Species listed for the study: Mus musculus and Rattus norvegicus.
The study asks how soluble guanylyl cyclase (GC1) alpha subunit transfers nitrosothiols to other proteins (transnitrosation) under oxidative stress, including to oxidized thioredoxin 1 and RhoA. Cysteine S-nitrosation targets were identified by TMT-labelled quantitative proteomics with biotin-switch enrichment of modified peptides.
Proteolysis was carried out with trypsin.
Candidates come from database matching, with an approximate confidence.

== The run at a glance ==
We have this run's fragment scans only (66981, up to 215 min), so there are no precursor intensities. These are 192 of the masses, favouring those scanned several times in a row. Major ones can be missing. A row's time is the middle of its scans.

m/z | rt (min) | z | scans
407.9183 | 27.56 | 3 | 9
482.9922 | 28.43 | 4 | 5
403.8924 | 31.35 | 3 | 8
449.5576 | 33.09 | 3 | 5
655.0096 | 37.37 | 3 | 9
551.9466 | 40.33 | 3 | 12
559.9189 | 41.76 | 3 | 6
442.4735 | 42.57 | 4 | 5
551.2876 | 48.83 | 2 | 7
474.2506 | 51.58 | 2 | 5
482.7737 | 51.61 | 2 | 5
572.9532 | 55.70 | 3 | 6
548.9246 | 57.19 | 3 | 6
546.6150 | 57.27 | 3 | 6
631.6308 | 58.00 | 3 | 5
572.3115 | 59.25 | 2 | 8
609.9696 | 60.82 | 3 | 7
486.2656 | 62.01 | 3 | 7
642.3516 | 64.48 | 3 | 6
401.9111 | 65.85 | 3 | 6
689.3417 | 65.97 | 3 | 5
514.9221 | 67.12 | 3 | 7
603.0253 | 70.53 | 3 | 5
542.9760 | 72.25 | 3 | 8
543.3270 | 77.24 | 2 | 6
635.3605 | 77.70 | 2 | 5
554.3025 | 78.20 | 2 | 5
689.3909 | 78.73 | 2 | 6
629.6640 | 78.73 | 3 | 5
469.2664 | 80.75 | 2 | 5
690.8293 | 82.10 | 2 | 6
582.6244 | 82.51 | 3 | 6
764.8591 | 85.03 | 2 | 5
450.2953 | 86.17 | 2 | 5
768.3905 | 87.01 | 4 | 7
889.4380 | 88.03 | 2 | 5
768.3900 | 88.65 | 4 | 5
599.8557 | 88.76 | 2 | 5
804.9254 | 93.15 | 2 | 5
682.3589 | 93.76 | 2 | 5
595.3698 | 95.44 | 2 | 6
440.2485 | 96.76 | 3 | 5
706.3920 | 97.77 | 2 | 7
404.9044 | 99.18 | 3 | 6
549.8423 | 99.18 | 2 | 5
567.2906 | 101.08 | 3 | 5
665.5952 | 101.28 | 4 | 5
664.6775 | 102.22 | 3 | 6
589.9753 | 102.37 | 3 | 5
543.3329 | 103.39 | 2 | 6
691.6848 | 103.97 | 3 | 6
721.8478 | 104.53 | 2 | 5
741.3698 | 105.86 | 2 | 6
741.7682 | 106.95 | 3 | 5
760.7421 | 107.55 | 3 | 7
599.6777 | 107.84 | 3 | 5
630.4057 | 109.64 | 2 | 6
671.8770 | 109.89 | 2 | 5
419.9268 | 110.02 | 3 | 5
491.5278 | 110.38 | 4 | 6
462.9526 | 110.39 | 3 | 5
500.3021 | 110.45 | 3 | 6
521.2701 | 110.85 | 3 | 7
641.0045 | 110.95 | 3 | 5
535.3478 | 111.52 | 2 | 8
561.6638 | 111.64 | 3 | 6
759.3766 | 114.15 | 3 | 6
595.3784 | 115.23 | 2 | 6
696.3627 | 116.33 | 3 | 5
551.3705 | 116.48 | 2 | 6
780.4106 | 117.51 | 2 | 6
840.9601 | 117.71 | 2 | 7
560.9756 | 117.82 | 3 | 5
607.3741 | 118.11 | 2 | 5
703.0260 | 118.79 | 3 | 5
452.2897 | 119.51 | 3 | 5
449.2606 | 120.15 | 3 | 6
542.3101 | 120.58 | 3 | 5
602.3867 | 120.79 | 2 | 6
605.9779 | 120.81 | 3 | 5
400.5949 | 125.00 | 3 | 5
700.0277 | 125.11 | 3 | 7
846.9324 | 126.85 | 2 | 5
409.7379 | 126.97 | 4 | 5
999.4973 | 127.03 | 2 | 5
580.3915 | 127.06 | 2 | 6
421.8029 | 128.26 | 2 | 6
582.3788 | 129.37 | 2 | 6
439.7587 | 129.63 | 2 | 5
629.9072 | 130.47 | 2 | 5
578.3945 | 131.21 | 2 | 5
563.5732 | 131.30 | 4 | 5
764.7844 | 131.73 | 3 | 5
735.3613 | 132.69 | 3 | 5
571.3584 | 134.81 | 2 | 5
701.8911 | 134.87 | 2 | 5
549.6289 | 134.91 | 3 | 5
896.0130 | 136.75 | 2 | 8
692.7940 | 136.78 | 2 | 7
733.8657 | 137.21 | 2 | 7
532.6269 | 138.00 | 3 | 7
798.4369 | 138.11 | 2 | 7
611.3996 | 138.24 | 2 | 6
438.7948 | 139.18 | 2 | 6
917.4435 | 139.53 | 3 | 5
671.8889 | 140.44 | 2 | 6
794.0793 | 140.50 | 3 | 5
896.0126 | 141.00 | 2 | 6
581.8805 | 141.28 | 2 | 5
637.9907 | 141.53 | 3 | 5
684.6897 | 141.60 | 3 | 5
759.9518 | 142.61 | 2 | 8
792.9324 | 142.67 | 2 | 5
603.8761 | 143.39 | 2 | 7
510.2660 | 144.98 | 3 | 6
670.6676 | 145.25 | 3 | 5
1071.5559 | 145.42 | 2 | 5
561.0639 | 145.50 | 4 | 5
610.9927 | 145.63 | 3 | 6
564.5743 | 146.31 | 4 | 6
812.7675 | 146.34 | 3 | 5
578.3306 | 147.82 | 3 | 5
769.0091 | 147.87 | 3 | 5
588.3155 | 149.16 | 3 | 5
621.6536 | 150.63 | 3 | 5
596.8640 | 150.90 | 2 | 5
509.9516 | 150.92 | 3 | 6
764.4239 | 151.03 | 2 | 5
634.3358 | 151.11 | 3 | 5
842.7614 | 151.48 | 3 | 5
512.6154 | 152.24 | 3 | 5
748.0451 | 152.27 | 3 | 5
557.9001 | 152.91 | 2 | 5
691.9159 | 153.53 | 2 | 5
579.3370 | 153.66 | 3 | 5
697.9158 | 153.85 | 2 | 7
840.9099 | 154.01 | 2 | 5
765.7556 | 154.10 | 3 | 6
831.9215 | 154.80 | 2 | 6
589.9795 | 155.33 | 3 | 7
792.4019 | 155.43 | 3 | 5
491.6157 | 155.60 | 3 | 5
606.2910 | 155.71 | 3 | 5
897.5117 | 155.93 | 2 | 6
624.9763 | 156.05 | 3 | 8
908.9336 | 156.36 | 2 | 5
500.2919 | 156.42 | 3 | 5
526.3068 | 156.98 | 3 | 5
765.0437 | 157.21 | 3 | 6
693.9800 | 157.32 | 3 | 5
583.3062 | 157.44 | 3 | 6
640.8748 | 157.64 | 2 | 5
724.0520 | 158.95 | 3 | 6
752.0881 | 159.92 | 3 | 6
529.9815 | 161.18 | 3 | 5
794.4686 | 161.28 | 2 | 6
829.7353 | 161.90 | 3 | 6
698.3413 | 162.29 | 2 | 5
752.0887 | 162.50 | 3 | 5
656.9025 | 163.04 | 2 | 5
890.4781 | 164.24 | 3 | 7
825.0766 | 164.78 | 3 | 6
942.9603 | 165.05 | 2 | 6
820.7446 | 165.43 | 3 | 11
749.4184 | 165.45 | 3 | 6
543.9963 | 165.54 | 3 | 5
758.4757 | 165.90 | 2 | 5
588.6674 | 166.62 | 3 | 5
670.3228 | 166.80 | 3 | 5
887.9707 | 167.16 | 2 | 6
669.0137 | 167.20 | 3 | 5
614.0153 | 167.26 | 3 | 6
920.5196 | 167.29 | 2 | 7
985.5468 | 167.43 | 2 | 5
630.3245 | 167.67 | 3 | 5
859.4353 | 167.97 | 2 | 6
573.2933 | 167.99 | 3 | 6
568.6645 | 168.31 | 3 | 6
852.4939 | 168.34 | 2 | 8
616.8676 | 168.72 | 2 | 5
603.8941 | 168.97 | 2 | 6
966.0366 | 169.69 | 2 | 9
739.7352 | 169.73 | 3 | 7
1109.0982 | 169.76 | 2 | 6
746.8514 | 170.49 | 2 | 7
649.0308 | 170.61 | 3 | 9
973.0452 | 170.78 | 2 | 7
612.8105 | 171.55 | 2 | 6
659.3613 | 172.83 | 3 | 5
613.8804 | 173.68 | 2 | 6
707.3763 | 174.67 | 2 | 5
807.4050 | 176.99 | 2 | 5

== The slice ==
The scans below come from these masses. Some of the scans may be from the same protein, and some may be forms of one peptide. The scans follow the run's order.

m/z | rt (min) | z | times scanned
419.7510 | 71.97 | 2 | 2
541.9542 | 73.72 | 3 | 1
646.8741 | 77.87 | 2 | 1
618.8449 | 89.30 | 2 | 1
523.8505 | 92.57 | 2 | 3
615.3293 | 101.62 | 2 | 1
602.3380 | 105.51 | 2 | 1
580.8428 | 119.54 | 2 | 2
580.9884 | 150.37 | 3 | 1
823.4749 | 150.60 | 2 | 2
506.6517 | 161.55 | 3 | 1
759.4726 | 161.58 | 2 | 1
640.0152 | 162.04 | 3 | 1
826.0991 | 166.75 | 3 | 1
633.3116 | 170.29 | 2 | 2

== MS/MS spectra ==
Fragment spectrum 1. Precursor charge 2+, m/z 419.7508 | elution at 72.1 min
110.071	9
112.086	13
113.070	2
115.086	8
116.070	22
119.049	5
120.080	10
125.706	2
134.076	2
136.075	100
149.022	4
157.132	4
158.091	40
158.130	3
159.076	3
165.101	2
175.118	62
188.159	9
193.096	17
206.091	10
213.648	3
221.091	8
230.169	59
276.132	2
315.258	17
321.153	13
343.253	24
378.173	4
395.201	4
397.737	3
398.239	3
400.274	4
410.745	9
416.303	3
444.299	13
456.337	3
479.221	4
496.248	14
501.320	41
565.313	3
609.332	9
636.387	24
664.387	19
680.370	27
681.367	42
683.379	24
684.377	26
Possible identities: unknown

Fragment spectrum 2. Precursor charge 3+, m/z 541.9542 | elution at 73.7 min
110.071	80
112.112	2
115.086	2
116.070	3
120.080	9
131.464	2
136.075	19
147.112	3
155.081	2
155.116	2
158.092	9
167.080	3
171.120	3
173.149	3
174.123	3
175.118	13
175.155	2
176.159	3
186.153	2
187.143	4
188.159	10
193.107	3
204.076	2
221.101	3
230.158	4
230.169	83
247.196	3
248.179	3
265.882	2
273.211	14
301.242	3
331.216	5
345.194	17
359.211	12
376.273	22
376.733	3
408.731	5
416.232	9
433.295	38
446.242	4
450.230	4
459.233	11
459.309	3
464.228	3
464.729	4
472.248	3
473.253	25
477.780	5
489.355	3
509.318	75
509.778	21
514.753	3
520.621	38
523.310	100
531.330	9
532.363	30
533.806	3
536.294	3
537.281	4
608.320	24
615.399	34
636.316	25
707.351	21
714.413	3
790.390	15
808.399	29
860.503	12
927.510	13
Possible identities:
#1 [TMT6plex]-DAGYATHM[Oxidation]VGK[TMT6plex] (99%)
Fragment assignments:
376.273,y1
433.295,y2
532.363,y3
408.731,y5++
345.194,b1
416.232,b2
473.253,b3
636.316,b4
707.351,b5
808.399,b6
615.399,y4-CH4SO
376.733,y5-CH4SO++
790.390,b6-H2O
464.228,b7-H2O++
608.320,a4
520.621,precursor-CH4SO+++
110.071,Imm-H
136.075,Imm-Y
230.169,cleaved tag

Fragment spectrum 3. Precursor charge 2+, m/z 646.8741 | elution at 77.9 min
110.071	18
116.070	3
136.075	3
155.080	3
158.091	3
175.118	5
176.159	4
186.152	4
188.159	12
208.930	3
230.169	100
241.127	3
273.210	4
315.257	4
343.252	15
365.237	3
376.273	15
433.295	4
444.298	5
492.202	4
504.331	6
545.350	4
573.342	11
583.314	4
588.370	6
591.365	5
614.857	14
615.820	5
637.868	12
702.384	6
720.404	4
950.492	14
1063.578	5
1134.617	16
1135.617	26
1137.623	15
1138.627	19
Possible identities:
#1 [TMT6plex]-LTEESQK[TMT6plex] (99%)
Fragment assignments:
376.273,y1
504.331,y2
591.365,y3
720.404,y4
950.492,y6
343.252,b1
444.298,b2
573.342,b3
702.384,b4
315.257,a1
545.350,a3
637.868,precursor-H2O++
230.169,cleaved tag

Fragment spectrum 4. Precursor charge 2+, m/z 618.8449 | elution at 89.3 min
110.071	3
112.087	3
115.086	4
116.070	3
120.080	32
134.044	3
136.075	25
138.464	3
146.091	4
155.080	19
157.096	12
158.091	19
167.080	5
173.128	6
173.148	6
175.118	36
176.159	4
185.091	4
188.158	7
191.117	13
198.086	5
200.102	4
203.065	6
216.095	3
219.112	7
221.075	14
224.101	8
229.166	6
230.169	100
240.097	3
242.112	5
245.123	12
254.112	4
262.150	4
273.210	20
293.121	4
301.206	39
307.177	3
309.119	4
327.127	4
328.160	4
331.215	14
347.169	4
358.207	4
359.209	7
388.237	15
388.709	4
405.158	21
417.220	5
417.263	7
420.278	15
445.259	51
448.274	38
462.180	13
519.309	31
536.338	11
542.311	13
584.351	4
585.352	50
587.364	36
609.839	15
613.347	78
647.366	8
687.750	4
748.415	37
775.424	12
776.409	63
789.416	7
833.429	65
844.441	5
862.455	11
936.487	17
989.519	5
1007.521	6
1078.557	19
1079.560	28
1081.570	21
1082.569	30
Possible identities:
#1 [TMT6plex]-AFAQQSLSR (99%)
Fragment assignments:
175.118,y1
262.150,y2
789.416,y7
936.487,y8
301.206,b1
448.274,b2
519.309,b3
647.366,b4
775.424,b5
862.455,b6
158.091,y1-NH3
245.123,y2-NH3
358.207,y3-NH3
844.441,b6-H2O
273.210,a1
420.278,a2
609.839,precursor-H2O++
328.160,int(AQQ)
347.169,int(FAQ)
112.087,Imm-R-NH3
120.080,Imm-F
230.169,cleaved tag

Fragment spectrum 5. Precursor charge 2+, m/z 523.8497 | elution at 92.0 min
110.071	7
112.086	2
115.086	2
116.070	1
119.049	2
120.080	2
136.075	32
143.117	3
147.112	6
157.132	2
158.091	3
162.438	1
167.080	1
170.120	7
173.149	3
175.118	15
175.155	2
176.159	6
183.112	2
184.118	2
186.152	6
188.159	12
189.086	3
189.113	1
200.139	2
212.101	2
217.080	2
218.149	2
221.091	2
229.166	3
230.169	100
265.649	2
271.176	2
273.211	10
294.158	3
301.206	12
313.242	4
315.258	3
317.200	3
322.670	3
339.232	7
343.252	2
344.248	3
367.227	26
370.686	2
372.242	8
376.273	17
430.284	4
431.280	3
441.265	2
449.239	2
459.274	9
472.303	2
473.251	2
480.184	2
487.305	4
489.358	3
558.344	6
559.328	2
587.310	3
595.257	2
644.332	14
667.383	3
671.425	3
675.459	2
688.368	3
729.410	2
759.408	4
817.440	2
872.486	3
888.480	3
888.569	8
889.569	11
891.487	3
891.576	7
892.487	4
Possible identities: no confident match

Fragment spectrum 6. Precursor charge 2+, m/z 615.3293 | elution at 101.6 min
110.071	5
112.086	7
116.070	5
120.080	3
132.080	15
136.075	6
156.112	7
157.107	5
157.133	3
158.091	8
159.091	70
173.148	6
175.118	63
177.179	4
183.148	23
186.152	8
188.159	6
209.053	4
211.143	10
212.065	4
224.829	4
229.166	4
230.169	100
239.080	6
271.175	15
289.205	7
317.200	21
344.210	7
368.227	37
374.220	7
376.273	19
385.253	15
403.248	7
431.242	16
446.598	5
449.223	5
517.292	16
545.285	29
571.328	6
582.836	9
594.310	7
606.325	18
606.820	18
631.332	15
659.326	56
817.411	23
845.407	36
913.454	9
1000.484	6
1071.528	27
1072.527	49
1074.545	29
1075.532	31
Possible identities:
#1 [TMT6plex]-SGGNNWPLR (99%)
Fragment assignments:
175.118,y1
385.253,y3
571.328,y4
913.454,y8
317.200,b1
374.220,b2
431.242,b3
545.285,b4
659.326,b5
845.407,b6
157.107,y1-H2O
158.091,y1-NH3
271.175,y2-NH3
368.227,y3-NH3
289.205,a1
403.248,a3
517.292,a4
631.332,a5
817.411,a6
606.325,precursor-H2O++
606.820,precursor-NH3++
183.148,int(PL-CO)
211.143,int(PL)
112.086,Imm-R-NH3
159.091,Imm-W
230.169,cleaved tag

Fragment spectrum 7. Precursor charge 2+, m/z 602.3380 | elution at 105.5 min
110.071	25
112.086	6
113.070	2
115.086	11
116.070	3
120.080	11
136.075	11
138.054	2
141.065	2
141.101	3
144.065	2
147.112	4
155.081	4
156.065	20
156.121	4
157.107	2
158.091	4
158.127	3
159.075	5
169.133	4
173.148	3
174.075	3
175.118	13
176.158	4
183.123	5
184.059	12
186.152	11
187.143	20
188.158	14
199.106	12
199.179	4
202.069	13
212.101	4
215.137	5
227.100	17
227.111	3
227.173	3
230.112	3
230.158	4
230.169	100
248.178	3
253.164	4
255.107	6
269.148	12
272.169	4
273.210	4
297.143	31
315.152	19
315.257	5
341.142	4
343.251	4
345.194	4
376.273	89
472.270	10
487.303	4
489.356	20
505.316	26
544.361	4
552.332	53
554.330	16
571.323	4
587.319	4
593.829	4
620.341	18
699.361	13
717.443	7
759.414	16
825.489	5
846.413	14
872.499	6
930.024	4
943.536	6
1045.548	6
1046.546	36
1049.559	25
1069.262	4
Possible identities: none found

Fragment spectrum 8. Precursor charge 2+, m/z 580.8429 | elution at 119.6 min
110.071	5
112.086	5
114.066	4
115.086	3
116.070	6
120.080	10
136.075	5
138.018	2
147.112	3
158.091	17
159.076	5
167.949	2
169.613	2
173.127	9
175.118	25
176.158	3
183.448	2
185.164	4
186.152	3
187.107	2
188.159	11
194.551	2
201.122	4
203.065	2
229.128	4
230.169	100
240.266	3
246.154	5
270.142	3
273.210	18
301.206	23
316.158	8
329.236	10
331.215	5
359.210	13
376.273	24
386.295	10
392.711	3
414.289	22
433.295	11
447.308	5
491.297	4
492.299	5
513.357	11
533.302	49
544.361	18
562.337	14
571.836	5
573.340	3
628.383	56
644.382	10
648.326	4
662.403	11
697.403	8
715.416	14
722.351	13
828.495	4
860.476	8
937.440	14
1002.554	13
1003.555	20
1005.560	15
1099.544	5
Possible identities:
#1 [TMT6plex]-ALVDSLSAR (99%)
Fragment assignments:
175.118,y1
246.154,y2
533.302,y5
648.326,y6
860.476,y8
301.206,b1
414.289,b2
513.357,b3
628.383,b4
715.416,b5
828.495,b6
158.091,y1-NH3
229.128,y2-NH3
316.158,y3-NH3
697.403,b5-H2O
273.210,a1
386.295,a2
571.836,precursor-H2O++
159.076,int(SA)
173.127,int(SL-CO)
201.122,int(SL)
203.065,int(DS)
112.086,Imm-R-NH3
230.169,cleaved tag

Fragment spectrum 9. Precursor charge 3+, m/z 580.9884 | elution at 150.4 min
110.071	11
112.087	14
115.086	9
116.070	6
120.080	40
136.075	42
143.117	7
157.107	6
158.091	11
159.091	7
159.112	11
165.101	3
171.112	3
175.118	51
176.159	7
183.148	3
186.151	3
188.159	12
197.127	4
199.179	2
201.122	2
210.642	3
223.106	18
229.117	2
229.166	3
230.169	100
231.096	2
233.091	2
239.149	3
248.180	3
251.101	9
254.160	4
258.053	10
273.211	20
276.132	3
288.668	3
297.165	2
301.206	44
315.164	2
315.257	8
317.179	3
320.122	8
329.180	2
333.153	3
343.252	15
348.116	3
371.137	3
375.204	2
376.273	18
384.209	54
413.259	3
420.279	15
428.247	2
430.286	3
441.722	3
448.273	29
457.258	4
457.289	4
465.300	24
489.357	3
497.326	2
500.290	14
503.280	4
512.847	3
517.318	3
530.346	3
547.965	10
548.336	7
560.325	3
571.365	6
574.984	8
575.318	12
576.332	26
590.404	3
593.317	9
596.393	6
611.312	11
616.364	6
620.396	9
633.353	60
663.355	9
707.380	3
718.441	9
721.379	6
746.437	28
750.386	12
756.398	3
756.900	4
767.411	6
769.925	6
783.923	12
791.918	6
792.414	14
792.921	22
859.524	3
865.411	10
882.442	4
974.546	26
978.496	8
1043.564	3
Possible identities:
#1 [TMT6plex]-AFQGLLDSYSVRR (99%)
Fragment assignments:
175.118,y1
430.286,y3
517.318,y4
767.411,y6
384.209,y6++
882.442,y7
441.722,y7++
301.206,b1
448.273,b2
576.332,b3
633.353,b4
746.437,b5
859.524,b6
974.546,b7
783.923,b12++
157.107,y1-H2O
158.091,y1-NH3
413.259,y3-NH3
500.290,y4-NH3
663.355,y5-NH3
750.386,y6-NH3
375.204,y6-H2O++
865.411,y7-NH3
978.496,y8-NH3
1043.564,b8-H2O
273.211,a1
420.279,a2
548.336,a3
718.441,a5
574.984,precursor-H2O+++
575.318,precursor-NH3+++
143.117,int(GL-CO)
171.112,int(GL)
201.122,int(LD-CO)
223.106,int(SY-CO)
229.117,int(LD)
233.091,int(SY-H2O)
251.101,int(SY)
276.132,int(FQ)
333.153,int(FQG)
112.087,Imm-R-NH3
120.080,Imm-F
136.075,Imm-Y
230.169,cleaved tag

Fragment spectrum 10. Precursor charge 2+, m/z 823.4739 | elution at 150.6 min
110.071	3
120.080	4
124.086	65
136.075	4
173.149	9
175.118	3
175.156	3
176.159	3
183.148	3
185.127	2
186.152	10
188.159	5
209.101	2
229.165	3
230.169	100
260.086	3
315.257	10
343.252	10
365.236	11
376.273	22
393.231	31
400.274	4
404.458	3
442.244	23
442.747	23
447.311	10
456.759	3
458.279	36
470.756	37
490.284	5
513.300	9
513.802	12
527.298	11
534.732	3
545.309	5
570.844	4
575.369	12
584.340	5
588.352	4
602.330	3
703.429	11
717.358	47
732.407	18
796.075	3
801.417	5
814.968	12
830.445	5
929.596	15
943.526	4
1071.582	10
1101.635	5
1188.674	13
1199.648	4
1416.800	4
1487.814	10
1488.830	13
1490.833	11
Possible identities:
#1 [TMT6plex]-LDSGDLLQQAK[TMT6plex] (99%)
Fragment assignments:
376.273,y1
447.311,y2
575.369,y3
703.429,y4
929.596,y6
1101.635,y8
1188.674,y9
343.252,b1
458.279,b2
545.309,b3
602.330,b4
717.358,b5
830.445,b6
943.526,b7
1071.582,b8
1199.648,b9
527.298,b3-H2O
315.257,a1
814.968,precursor-NH3++
260.086,int(DSG)
230.169,cleaved tag

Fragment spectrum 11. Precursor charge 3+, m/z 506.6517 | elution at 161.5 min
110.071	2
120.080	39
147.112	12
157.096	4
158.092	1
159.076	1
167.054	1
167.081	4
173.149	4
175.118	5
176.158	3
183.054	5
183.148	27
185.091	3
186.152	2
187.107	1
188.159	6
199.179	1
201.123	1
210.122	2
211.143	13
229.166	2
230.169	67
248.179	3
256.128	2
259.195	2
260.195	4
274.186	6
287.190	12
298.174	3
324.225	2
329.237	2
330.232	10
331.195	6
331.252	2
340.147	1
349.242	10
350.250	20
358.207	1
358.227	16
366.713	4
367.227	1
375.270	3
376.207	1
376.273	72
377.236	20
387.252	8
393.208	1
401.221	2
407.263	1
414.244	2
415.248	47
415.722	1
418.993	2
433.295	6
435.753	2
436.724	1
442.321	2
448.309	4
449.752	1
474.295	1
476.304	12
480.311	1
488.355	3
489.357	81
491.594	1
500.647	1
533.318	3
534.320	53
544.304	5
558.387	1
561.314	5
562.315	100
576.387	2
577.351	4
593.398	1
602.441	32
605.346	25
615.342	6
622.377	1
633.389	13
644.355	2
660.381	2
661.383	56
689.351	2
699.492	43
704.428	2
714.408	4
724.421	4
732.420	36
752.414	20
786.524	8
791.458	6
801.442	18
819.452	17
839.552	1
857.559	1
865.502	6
Possible identities:
#1 [TMT6plex]-GAGFVASPLLK[TMT6plex] (99%)
Fragment assignments:
376.273,y1
489.357,y2
602.441,y3
699.492,y4
350.250,y4++
786.524,y5
857.559,y6
287.190,b1
358.227,b2
415.248,b3
562.315,b4
661.383,b5
732.420,b6
819.452,b7
839.552,y6-H2O
544.304,b4-H2O
714.408,b6-H2O
801.442,b7-H2O
259.195,a1
330.232,a2
387.252,a3
534.320,a4
633.389,a5
704.428,a6
791.458,a7
500.647,precursor-H2O+++
157.096,int(SP-CO)
159.076,int(AS)
167.081,int(SP-H2O)
183.148,int(PL-CO)
185.091,int(SP)
211.143,int(PL)
256.128,int(ASP)
298.174,int(SPL)
324.225,int(PLL)
120.080,Imm-F
230.169,cleaved tag

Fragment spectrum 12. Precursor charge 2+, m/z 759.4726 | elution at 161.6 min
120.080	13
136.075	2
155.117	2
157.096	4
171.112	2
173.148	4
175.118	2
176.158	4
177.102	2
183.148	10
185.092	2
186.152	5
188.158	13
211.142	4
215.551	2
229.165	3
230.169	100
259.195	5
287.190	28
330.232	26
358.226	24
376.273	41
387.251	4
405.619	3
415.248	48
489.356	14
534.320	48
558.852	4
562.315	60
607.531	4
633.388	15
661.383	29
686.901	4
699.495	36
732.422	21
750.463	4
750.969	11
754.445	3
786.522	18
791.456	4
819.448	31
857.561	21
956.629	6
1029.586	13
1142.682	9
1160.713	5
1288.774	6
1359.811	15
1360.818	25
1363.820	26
Same neutral mass as scan 11, at another charge and at about the same time. The peaks in common include scan 11's b5, b6, b7, y1, y2, y4, y5 and y6.
Possible identities:
#1 [TMT6plex]-GAGFVASPLLK[TMT6plex] (99%)
Fragment assignments:
376.273,y1
489.356,y2
699.495,y4
786.522,y5
857.561,y6
956.629,y7
1160.713,y9
287.190,b1
358.226,b2
415.248,b3
562.315,b4
661.383,b5
732.422,b6
819.448,b7
1029.586,b9
259.195,a1
330.232,a2
387.251,a3
534.320,a4
633.388,a5
791.456,a7
750.463,precursor-H2O++
157.096,int(SP-CO)
171.112,int(VA)
183.148,int(PL-CO)
185.092,int(SP)
211.142,int(PL)
120.080,Imm-F
230.169,cleaved tag

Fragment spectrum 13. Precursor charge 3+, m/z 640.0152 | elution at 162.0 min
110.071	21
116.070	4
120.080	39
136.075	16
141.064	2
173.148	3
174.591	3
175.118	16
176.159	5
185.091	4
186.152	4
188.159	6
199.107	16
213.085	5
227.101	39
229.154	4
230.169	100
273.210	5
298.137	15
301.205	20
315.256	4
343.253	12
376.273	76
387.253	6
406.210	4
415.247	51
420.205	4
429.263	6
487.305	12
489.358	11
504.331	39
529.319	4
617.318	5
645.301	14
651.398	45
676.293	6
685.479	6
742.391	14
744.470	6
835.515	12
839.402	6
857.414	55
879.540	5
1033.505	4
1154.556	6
Possible identities:
#1 [TMT6plex]-ANPETDPEALFQK[TMT6plex] (99%)
Fragment assignments:
376.273,y1
504.331,y2
651.398,y3
835.515,y5
301.205,b1
415.247,b2
742.391,b5
857.414,b6
487.305,y2-NH3
839.402,b6-H2O
273.210,a1
387.253,a2
185.091,int(DP-CO)
199.107,int(PE-CO)
213.085,int(DP)
227.101,int(PE)
298.137,int(PEA)
120.080,Imm-F
230.169,cleaved tag

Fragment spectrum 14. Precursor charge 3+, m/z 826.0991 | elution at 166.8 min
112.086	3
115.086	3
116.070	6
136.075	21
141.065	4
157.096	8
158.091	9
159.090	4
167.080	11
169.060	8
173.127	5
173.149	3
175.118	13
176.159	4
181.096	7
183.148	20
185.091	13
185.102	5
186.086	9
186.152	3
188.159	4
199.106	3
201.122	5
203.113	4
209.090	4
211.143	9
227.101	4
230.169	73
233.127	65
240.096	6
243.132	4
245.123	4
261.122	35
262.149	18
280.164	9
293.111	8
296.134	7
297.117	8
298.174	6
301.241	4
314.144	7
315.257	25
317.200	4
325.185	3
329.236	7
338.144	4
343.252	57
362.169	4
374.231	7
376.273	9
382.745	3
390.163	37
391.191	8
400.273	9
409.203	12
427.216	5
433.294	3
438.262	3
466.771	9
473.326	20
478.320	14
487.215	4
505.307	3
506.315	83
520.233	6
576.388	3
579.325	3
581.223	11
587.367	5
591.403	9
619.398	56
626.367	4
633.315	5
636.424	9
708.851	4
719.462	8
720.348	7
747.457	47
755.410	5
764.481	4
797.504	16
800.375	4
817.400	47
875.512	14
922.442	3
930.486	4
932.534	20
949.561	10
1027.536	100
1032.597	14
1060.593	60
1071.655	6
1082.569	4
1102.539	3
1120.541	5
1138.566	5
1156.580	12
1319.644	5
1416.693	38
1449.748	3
Possible identities:
#1 [TMT6plex]-LYLQQGQPYEPLPSLEESR (99%)
Fragment assignments:
175.118,y1
262.149,y2
391.191,y3
520.233,y4
633.315,y5
720.348,y6
817.400,y7
409.203,y7++
930.486,y8
1027.536,y9
1156.580,y10
1319.644,y11
1416.693,y12
708.851,y12++
343.252,b1
506.315,b2
619.398,b3
747.457,b4
875.512,b5
932.534,b6
1060.593,b7
1449.748,b10
158.091,y1-NH3
245.123,y2-NH3
800.375,y7-NH3
1138.566,y10-H2O
315.257,a1
478.320,a2
591.403,a3
719.462,a4
1032.597,a7
157.096,int(PS-CO)
167.080,int(PS-H2O)
173.127,int(SL-CO)
183.148,int(PL-CO)
185.091,int(PS)
186.086,int(QG)
199.106,int(EP-CO)
201.122,int(SL)
209.090,int(EP-H2O)
211.143,int(PL)
227.101,int(EP)
233.127,int(PY-CO)
243.132,int(LE)
261.122,int(PY)
280.164,int(LPS-H2O)
293.111,int(YE)
298.174,int(LPS)
314.144,int(QQG)
390.163,int(PYE)
427.216,int(PSLE)
487.215,int(PYEP)
112.086,Imm-R-NH3
136.075,Imm-Y
230.169,cleaved tag

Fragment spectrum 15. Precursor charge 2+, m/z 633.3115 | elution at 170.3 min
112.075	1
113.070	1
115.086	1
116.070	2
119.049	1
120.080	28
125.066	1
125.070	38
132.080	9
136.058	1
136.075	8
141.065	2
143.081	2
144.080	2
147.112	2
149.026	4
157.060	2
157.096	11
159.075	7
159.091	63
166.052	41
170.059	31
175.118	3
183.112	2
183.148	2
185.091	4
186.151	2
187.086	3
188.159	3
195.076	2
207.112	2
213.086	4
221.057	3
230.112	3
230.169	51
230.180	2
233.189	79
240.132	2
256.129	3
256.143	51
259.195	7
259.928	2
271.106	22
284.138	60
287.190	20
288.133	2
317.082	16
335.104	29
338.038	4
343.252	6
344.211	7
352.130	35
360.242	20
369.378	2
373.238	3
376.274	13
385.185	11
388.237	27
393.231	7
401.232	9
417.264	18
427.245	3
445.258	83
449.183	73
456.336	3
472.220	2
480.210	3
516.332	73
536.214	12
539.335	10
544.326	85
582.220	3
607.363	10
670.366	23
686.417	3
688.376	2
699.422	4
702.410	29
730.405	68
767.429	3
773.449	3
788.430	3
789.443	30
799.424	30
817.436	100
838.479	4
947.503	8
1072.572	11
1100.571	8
Possible identities:
#1 [TMT6plex]-GTGVWSPWM[Oxidation] (99%)
Fragment assignments:
166.052,y1
352.130,y2
449.183,y3
536.214,y4
287.190,b1
388.237,b2
445.258,b3
544.326,b4
730.405,b5
817.436,b6
1100.571,b8
288.133,y2-CH4SO
385.185,y3-CH4SO
427.245,b3-H2O
799.424,b6-H2O
259.195,a1
360.242,a2
417.264,a3
516.332,a4
702.410,a5
789.443,a6
1072.572,a8
141.065,int(TG-H2O)
157.096,int(GV)
159.075,int(TG)
185.091,int(SP)
256.143,int(PW-CO)
284.138,int(PW)
159.091,Imm-W
230.169,cleaved tag

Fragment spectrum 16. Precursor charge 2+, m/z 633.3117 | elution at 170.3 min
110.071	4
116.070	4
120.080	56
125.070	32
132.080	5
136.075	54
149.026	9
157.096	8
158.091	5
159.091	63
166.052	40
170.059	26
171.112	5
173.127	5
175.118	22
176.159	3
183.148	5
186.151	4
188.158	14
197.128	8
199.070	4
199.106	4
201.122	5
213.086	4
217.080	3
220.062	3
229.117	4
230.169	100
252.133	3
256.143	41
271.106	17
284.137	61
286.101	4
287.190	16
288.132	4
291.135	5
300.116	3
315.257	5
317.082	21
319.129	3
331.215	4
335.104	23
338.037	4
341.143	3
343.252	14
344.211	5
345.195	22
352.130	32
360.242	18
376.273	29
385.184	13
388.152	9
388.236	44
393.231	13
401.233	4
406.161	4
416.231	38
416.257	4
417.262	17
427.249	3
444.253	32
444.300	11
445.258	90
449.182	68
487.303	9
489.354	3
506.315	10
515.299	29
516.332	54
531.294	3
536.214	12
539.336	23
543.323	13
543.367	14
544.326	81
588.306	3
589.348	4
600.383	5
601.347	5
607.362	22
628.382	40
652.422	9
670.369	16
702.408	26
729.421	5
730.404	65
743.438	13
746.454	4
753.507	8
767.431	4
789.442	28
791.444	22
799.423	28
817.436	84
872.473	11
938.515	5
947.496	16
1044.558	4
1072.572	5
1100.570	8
Same precursor as scan 15 and at about the same time. Recurring here: that scan's b4, b5, b6, b8, y1, y2, y3 and y4.
Possible identities:
#1 [TMT6plex]-GTGVWSPWM[Oxidation] (99%)
Fragment assignments:
166.052,y1
352.130,y2
449.182,y3
536.214,y4
287.190,b1
388.236,b2
445.258,b3
544.326,b4
730.404,b5
817.436,b6
1100.570,b8
288.132,y2-CH4SO
385.184,y3-CH4SO
427.249,b3-H2O
799.423,b6-H2O
360.242,a2
417.262,a3
516.332,a4
702.408,a5
789.442,a6
1072.572,a8
159.091,Imm-W
230.169,cleaved tag

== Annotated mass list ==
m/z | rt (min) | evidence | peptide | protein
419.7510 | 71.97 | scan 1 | unassigned | -
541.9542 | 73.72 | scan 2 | [TMT6plex]-DAGYATHM[Oxidation]VGK[TMT6plex] | Arsb
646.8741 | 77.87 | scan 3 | [TMT6plex]-LTEESQK[TMT6plex] | Naprt
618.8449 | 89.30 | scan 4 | [TMT6plex]-AFAQQSLSR | Naprt
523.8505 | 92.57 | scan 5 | unassigned | -
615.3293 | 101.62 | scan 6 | [TMT6plex]-SGGNNWPLR | Arsb
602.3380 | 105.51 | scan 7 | unassigned | -
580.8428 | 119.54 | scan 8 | [TMT6plex]-ALVDSLSAR | Naprt
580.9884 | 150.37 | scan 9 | [TMT6plex]-AFQGLLDSYSVRR | Naprt
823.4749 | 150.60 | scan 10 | [TMT6plex]-LDSGDLLQQAK[TMT6plex] | Naprt
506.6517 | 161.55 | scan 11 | [TMT6plex]-GAGFVASPLLK[TMT6plex] | Arsb
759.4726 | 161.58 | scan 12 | [TMT6plex]-GAGFVASPLLK[TMT6plex] | Arsb
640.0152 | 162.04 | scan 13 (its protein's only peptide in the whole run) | [TMT6plex]-ANPETDPEALFQK[TMT6plex] | Sgf29 (rests on one peptide)
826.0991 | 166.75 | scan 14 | [TMT6plex]-LYLQQGQPYEPLPSLEESR | Naprt
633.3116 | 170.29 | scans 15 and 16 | [TMT6plex]-GTGVWSPWM[Oxidation] | Arsb

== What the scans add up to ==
- Scans 2, 6, 11, 12, 15 and 16: 4 peptides of Arylsulfatase B (Arsb, P50430, Rattus norvegicus). These scans cover residues 130-140, 302-310, 323-333 and 520-528 of its 528 residues.
- Scans 3, 4, 8, 9, 10 and 14: 6 peptides of Nicotinate phosphoribosyltransferase (Naprt, Q6XQN1, Rattus norvegicus). These scans cover residues 282-294, 319-329, 408-414, 476-503 and 527-535 of its 538 residues.